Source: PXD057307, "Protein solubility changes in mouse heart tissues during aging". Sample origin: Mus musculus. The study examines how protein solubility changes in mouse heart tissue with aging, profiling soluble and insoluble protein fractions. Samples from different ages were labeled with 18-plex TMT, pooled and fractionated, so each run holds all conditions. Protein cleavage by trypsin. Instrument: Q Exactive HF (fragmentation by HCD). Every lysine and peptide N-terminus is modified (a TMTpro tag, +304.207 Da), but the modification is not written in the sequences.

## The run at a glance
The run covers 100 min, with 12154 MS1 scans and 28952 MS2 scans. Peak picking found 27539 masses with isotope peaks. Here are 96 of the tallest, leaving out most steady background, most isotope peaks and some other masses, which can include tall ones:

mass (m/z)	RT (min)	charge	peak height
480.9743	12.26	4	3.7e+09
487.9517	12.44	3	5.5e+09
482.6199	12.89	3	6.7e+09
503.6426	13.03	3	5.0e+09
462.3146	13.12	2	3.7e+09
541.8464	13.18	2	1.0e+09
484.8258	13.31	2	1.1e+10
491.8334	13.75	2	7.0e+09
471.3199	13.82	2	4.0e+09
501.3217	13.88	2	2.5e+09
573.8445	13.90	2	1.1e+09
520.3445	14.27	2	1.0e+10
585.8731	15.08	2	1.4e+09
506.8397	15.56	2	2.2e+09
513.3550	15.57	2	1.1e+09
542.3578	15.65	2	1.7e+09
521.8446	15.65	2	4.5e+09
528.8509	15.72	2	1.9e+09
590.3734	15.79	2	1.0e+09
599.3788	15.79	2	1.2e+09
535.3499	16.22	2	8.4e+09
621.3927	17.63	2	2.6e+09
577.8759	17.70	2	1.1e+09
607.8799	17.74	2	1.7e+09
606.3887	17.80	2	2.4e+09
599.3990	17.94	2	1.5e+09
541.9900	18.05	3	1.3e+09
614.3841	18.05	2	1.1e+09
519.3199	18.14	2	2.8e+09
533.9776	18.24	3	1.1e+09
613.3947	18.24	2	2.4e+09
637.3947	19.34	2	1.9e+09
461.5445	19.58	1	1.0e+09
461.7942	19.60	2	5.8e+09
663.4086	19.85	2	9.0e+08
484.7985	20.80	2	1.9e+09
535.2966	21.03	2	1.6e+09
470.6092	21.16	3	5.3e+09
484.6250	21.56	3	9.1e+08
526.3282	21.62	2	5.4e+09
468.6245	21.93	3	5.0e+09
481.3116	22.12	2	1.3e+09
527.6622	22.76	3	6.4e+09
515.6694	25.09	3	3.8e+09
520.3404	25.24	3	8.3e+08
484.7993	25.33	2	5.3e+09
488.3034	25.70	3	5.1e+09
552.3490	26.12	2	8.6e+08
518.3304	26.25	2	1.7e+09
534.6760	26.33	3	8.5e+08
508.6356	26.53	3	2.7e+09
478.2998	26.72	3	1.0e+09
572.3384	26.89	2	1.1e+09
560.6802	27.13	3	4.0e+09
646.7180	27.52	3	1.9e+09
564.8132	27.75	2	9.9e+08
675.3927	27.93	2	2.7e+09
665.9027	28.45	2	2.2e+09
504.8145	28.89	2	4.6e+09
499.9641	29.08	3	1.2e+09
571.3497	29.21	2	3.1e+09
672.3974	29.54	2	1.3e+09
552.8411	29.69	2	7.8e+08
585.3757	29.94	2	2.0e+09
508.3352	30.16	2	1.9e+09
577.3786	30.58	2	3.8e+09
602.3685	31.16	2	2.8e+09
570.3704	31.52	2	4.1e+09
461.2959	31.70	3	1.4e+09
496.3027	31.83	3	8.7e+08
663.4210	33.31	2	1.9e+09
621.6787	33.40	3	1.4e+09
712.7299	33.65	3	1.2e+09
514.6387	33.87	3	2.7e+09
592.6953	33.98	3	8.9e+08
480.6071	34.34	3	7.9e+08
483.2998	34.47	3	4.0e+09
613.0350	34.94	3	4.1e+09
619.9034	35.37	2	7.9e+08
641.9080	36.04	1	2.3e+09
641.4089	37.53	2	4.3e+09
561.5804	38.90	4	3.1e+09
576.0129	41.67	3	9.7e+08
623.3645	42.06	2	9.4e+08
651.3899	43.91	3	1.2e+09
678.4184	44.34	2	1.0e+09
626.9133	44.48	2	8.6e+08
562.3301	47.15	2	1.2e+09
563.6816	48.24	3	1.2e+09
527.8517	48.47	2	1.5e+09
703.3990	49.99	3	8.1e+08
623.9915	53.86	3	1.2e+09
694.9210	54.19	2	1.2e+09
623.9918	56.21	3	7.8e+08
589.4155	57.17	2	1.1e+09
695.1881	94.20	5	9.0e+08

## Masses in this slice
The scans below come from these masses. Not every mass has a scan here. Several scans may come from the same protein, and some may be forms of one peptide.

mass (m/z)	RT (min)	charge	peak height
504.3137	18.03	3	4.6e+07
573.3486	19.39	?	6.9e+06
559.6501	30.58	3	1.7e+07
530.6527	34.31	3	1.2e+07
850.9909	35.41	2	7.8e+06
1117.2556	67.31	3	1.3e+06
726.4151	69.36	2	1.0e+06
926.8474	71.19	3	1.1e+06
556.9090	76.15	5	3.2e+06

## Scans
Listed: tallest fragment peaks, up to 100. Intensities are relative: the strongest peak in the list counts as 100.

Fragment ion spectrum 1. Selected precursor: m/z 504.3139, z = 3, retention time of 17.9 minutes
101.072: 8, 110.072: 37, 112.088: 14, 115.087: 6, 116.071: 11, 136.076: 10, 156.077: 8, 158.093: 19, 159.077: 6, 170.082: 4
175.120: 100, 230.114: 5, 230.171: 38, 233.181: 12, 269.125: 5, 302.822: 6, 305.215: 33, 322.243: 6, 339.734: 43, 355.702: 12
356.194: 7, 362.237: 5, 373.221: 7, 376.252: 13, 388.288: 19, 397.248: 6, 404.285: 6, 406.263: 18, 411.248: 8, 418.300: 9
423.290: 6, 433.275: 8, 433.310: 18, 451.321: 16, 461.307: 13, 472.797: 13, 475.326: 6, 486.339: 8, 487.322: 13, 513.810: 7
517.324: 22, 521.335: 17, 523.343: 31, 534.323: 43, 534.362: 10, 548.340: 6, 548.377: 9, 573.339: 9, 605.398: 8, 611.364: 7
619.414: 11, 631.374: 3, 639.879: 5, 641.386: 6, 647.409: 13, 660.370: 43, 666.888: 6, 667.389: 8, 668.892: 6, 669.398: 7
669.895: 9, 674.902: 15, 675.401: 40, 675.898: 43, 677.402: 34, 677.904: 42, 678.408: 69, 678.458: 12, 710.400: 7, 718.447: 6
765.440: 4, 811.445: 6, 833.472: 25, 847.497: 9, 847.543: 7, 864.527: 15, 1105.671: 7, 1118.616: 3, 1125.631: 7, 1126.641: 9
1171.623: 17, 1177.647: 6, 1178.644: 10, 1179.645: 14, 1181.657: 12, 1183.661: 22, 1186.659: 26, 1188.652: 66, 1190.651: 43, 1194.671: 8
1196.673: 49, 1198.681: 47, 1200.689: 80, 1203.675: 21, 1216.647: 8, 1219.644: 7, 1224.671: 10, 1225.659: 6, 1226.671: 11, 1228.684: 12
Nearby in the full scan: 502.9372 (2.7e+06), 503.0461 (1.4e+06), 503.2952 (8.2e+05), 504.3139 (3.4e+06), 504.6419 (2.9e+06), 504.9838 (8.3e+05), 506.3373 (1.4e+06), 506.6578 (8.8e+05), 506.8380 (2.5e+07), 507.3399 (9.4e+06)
Proposed sequence: TQIADAKR (confident)
Source protein: Inter-alpha-trypsin inhibitor heavy chain H2 (Itih2, Q61703)
Ion assignments:
175.120,y1
678.458,y3
339.734,y3^2
397.248,y4^2
864.527,y5
1105.671,y7
406.263,b1
534.323,b2
647.409,b3
718.447,b4
833.472,b5
158.093,y1-NH3
847.497,y5-NH3
619.414,a3
101.072,imm(Q)
112.088,imm(R-NH3)
305.215,intact tag

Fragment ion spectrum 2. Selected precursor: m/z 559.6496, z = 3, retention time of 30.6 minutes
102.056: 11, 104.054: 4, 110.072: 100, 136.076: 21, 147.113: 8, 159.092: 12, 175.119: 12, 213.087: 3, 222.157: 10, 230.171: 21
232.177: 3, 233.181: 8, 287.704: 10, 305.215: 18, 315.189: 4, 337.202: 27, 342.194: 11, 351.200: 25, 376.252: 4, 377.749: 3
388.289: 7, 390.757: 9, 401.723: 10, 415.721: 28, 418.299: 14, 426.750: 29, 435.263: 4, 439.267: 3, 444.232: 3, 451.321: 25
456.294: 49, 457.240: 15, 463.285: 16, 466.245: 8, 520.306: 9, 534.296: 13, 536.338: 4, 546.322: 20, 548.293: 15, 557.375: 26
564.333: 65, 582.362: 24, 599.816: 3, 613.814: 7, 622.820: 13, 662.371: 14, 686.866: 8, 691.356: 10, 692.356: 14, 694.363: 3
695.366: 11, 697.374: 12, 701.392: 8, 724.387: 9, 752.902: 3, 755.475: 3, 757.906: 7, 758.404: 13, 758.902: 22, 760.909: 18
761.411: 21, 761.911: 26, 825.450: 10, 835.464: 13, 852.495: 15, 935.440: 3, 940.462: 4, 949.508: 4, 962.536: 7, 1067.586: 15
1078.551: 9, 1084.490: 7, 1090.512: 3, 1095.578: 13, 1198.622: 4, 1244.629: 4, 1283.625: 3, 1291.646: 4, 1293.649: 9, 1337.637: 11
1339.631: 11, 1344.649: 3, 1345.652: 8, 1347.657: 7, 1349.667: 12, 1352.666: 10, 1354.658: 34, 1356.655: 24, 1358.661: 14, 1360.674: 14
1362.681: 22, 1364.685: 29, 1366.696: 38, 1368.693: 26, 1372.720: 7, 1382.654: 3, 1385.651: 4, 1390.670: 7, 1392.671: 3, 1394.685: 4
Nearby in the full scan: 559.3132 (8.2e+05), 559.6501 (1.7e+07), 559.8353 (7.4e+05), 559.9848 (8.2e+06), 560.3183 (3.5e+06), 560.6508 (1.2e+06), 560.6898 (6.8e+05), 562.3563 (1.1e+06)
Proposed sequence: IRYDNEMK (confident)
Source protein: Transcription factor A, mitochondrial (Tfam, P40630)
Ion assignments:
451.321,y1
582.362,y2
825.450,y4
418.299,b1
287.704,b2^2
852.495,b4
426.750,b4^2
1095.578,b6
548.293,b6^2
613.814,b7^2
557.375,b2-NH3
835.464,b4-NH3
949.508,b5-NH3
1078.551,b6-NH3
1067.586,a6
102.056,imm(E)
104.054,imm(M)
136.076,imm(Y)
305.215,intact tag

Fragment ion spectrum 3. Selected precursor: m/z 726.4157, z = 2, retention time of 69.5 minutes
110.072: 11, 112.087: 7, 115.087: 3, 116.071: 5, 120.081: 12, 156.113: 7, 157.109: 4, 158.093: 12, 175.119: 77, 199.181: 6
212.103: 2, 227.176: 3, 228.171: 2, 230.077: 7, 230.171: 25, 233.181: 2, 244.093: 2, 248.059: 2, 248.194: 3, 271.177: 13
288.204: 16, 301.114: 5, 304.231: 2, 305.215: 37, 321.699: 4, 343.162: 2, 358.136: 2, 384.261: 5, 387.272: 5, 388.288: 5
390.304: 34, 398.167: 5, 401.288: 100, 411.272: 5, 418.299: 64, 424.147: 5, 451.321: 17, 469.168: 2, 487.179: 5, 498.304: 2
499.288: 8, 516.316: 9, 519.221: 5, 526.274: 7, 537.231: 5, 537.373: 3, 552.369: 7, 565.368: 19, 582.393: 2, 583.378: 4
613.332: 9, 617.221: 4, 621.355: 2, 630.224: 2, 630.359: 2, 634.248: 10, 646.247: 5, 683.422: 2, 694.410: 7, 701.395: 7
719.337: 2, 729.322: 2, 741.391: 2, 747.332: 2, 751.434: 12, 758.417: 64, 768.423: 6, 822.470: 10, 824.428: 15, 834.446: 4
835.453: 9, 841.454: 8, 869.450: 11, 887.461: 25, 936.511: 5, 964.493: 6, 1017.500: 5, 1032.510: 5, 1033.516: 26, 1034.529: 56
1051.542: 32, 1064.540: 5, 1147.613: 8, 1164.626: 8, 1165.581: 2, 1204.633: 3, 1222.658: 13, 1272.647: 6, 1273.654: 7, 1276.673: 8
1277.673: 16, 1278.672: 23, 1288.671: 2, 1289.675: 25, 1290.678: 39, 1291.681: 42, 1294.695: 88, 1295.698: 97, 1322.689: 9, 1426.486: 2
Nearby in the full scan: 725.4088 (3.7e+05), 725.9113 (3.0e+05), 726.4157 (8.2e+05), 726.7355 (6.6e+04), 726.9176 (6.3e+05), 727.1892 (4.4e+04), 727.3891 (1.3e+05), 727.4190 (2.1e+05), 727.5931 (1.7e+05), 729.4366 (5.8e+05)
Proposed sequence: IFEGANDILR (confident)
Source protein: Very long-chain specific acyl-CoA dehydrogenase, mitochondrial (Acadvl, P50544)
Ion assignments:
175.119,y1
288.204,y2
401.288,y3
516.316,y4
630.359,y5
701.395,y6
758.417,y7
887.461,y8
1034.529,y9
418.299,b1
565.368,b2
694.410,b3
751.434,b4
822.470,b5
936.511,b6
1051.542,b7
1164.626,b8
157.109,y1-H2O
158.093,y1-NH3
271.177,y2-NH3
384.261,y3-NH3
498.304,y4-H2O
499.288,y4-NH3
613.332,y5-NH3
741.391,y7-NH3
869.450,y8-H2O
1017.500,y9-NH3
390.304,a1
537.373,a2
199.181,internal IL-CO
227.176,internal IL
230.077,internal ND
301.114,internal AND
343.162,internal NDI
358.136,internal GAND
112.087,imm(R-NH3)
120.081,imm(F)
305.215,intact tag

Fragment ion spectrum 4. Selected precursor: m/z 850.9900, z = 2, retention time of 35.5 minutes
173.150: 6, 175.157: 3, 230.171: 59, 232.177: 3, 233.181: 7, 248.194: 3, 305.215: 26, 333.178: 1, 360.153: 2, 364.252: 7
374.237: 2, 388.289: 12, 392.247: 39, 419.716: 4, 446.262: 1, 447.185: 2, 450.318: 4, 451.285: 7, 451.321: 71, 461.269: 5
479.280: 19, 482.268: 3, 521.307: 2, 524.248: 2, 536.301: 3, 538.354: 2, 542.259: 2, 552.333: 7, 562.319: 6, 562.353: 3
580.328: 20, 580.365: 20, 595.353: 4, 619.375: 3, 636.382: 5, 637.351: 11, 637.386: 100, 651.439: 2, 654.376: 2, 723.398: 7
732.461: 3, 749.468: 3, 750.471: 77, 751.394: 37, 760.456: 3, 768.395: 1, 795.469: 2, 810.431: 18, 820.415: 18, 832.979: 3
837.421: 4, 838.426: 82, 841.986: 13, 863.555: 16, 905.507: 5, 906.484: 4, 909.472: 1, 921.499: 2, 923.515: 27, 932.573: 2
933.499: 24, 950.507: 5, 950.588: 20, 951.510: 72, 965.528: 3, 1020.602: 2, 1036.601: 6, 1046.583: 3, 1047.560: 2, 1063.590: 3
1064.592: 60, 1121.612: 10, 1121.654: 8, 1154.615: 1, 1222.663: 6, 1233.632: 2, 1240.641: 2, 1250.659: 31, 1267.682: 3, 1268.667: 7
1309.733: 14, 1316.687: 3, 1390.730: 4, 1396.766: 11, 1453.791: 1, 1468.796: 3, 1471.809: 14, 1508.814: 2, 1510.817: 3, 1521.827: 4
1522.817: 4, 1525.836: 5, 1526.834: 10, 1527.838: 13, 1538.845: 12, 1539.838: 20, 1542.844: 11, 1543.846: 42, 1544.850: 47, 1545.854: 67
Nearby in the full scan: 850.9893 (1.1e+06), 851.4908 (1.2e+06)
Proposed sequence: SSTGNSILGEK (confident)
Source protein: GTPase IMAP family member 4 (Gimap4, Q99JY3)
Ion assignments:
451.321,y1
580.365,y2
637.386,y3
750.471,y4
863.555,y5
950.588,y6
1121.654,y8
1309.733,y10
392.247,b1
479.280,b2
580.328,b3
637.351,b4
751.394,b5
838.426,b6
951.510,b7
1064.592,b8
1121.612,b9
1250.659,b10
562.353,y2-H2O
619.375,y3-H2O
732.461,y4-H2O
932.573,y6-H2O
461.269,b2-H2O
562.319,b3-H2O
820.415,b6-H2O
933.499,b7-H2O
1046.583,b8-H2O
1047.560,b8-NH3
1233.632,b10-NH3
364.252,a1
451.285,a2
552.333,a3
723.398,a5
810.431,a6
923.515,a7
1036.601,a8
1222.663,a10
841.986,parent-H2O^2
360.153,internal STGN
305.215,intact tag

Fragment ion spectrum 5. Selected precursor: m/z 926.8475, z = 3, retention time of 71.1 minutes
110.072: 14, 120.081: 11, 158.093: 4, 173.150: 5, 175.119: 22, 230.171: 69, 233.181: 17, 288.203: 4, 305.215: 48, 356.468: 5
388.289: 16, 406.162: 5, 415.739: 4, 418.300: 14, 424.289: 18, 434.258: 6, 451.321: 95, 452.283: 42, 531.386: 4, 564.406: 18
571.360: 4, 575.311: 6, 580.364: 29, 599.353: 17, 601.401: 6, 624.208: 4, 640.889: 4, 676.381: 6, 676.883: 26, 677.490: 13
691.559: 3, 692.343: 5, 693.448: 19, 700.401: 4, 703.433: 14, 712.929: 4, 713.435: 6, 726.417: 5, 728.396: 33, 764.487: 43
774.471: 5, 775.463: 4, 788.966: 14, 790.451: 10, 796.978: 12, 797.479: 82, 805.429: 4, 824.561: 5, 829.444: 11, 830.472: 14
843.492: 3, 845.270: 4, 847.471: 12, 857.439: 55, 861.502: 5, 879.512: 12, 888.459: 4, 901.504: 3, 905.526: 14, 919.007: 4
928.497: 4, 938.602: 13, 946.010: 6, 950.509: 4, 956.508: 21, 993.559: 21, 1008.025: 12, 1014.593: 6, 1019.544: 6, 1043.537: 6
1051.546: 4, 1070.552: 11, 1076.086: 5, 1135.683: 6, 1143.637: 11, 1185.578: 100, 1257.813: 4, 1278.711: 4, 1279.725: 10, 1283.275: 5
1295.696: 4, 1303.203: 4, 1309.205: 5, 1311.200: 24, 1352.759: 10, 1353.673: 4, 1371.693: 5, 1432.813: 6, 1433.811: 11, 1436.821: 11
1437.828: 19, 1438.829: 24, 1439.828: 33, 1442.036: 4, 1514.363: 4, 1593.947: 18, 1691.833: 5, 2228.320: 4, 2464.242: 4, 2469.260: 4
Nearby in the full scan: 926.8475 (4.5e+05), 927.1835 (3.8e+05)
Proposed sequence: FFEEVNDPAKNDALEK (confident)
Source protein: Very long-chain specific acyl-CoA dehydrogenase, mitochondrial (Acadvl, P50544)
Ion assignments:
451.321,y1
580.364,y2
693.448,y3
764.487,y4
879.512,y5
993.559,y6
713.435,y7^2
1593.947,y9
797.479,y9^2
452.283,b1
599.353,b2
728.396,b3
857.439,b4
956.508,b5
1070.552,b6
1185.578,b7
1353.673,b9
950.509,b11^2
1008.025,b12^2
1043.537,b13^2
861.502,y5-H2O
788.966,y9-NH3^2
424.289,a1
571.360,a2
700.401,a3
829.444,a4
406.162,internal FEE
601.401,internal PAK
830.472,internal PAKND
901.504,internal PAKNDA
120.081,imm(F)
305.215,intact tag

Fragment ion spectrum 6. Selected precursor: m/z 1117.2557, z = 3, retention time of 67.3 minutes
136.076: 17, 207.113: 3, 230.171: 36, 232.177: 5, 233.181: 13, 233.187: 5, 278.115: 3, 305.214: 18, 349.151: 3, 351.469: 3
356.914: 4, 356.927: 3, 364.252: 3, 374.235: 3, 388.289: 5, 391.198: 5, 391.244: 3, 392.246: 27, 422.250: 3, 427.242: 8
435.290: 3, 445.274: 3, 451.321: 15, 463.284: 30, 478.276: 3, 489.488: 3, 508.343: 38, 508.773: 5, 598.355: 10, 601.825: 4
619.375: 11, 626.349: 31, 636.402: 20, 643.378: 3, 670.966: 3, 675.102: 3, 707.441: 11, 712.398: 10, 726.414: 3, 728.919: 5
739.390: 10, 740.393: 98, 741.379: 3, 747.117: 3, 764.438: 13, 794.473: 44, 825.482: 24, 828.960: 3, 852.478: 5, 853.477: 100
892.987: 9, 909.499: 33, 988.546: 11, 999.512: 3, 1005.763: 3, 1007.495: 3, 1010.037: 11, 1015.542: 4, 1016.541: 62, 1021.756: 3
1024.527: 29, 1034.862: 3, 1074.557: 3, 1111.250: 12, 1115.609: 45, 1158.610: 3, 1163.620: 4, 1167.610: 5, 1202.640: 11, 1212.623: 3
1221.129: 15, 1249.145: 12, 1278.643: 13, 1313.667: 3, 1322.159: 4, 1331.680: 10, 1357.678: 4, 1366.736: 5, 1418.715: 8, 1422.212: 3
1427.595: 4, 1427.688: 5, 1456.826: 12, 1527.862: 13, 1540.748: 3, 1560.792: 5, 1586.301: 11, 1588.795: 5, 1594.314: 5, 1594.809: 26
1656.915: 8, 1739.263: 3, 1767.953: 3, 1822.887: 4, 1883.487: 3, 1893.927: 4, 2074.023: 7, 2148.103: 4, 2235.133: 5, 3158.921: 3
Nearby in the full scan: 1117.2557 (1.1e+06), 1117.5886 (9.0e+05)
Proposed sequence: SAYNIYVSESFQEAKDDSAQGK (confident)
Source protein: Transcription factor A, mitochondrial (Tfam, P40630)
Ion assignments:
451.321,y1
508.343,y2
636.402,y3
707.441,y4
794.473,y5
909.499,y6
1024.527,y7
1456.826,y8
728.919,y8^2
1527.862,y9
764.438,y9^2
1656.915,y10
828.960,y10^2
892.987,y11^2
1010.037,y13^2
2148.103,y14
1074.557,y14^2
2235.133,y15
1167.610,y16^2
1249.145,y17^2
392.246,b1
463.284,b2
626.349,b3
740.393,b4
853.477,b5
1016.541,b6
1115.609,b7
1202.640,b8
1331.680,b9
1418.715,b10
1822.887,b13
1893.927,b14
1163.620,b15^2
1221.129,b16^2
1278.643,b17^2
1322.159,b18^2
1357.678,b19^2
619.375,y3-NH3
1007.495,y7-NH3
1767.953,y11-NH3
1158.610,y16-H2O^2
445.274,b2-H2O
999.512,b6-NH3
1313.667,b9-H2O
1212.623,b16-NH3^2
364.252,a1
435.290,a2
598.355,a3
712.398,a4
825.482,a5
988.546,a6
1111.250,parent-H2O^3
278.115,internal YN
349.151,internal AYN
391.198,internal YNI
136.076,imm(Y)
305.214,intact tag

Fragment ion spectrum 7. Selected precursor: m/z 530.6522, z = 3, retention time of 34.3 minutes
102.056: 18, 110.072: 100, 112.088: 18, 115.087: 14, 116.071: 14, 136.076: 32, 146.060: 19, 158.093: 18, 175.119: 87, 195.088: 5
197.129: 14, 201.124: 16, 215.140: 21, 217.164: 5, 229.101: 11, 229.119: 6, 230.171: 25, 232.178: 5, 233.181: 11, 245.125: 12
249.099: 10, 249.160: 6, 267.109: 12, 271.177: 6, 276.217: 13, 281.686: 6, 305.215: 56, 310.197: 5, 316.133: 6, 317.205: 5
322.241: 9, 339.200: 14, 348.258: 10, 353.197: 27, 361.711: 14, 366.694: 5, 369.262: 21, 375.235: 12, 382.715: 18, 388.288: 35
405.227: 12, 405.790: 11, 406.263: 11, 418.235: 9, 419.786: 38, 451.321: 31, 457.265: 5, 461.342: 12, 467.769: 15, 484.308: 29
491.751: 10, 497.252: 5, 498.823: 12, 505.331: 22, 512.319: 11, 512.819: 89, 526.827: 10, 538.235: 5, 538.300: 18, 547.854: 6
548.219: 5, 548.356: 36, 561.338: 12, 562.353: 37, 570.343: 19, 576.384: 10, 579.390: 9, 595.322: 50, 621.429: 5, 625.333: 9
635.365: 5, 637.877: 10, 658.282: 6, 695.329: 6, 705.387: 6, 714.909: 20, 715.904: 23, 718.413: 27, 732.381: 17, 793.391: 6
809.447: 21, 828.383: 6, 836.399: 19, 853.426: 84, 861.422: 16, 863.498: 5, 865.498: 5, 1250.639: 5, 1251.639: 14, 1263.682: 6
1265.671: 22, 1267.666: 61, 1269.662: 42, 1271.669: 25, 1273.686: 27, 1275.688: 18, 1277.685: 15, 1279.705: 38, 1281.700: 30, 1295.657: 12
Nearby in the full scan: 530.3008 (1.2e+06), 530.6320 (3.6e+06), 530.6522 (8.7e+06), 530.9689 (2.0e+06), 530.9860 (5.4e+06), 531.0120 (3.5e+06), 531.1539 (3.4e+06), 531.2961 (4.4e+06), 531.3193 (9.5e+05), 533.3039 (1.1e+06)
Proposed sequence: KPMSSYLR (likely)
Source protein: Transcription factor A, mitochondrial (Tfam, P40630), if the peptide is right
Ion assignments:
175.119,y1
538.300,y4
625.333,y5
853.426,y7
369.262,b1^2
526.827,b4^2
570.343,b5^2
158.093,y1-NH3
271.177,y2-NH3
836.399,y7-NH3
561.338,b5-H2O^2
112.088,imm(R-NH3)
136.076,imm(Y)
305.215,intact tag

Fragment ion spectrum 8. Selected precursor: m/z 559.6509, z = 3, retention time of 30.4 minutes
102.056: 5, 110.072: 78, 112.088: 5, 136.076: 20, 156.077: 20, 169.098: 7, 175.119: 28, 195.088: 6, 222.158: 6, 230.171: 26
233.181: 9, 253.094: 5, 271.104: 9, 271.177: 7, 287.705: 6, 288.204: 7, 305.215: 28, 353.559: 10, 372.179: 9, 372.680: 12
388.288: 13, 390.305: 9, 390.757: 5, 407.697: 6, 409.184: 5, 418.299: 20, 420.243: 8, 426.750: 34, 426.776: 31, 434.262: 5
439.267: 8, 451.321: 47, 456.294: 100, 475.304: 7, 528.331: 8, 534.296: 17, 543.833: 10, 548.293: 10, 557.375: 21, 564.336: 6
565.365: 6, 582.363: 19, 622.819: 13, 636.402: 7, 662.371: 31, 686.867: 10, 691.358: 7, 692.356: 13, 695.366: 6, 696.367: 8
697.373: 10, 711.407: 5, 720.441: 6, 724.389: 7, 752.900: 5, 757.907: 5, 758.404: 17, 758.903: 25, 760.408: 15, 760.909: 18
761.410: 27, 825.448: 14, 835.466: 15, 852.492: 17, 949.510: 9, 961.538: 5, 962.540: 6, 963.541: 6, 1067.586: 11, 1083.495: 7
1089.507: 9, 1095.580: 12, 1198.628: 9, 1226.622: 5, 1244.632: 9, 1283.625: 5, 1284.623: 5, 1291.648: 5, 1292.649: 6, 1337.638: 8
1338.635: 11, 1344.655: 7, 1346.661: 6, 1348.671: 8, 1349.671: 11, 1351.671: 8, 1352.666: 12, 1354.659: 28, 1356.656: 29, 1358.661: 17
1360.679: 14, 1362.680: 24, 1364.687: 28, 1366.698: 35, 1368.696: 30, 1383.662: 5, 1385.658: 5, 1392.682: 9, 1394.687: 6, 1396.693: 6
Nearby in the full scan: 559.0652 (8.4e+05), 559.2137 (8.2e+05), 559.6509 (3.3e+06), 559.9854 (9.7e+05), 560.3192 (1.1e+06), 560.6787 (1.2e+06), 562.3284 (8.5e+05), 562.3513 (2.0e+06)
Same precursor as scan 2 and at about the same time. Recurring here: scan 2's b2^2, b4, b4^2, b6, b6^2, y1, y2 and y4.
Proposed sequence: IRYDNEMK (confident)
Source protein: Transcription factor A, mitochondrial (Tfam, P40630)
Ion assignments:
451.321,y1
582.363,y2
711.407,y3
825.448,y4
418.299,b1
287.705,b2^2
852.492,b4
426.750,b4^2
1095.580,b6
548.293,b6^2
1226.622,b7
557.375,b2-NH3
720.441,b3-NH3
835.466,b4-NH3
949.510,b5-NH3
390.305,a1
1067.586,a6
1198.628,a7
102.056,imm(E)
112.088,imm(R-NH3)
136.076,imm(Y)
305.215,intact tag

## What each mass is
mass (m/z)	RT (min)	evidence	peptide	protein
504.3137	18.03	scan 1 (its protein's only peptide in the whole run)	TQIADAKR	Itih2 (rests on one peptide)
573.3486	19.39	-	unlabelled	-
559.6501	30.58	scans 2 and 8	IRYDNEMK	Tfam
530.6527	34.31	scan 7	KPMSSYLR (uncertain)	Tfam, if the peptide is right
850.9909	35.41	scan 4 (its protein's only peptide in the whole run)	SSTGNSILGEK	Gimap4 (rests on one peptide)
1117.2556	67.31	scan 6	SAYNIYVSESFQEAKDDSAQGK	Tfam
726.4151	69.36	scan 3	IFEGANDILR	Acadvl
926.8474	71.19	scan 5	FFEEVNDPAKNDALEK	Acadvl
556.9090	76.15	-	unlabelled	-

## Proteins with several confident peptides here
- Scans 2, 6 and 8: 2 peptides of Transcription factor A, mitochondrial (Tfam, P40630). These scans cover residues 159-180 and 208-215 of its 243 residues. Scan 7 may belong here too.
- Scans 3 and 5: 2 peptides of Very long-chain specific acyl-CoA dehydrogenase, mitochondrial (Acadvl, P50544). These scans cover residues 113-128 and 461-470 of its 656 residues.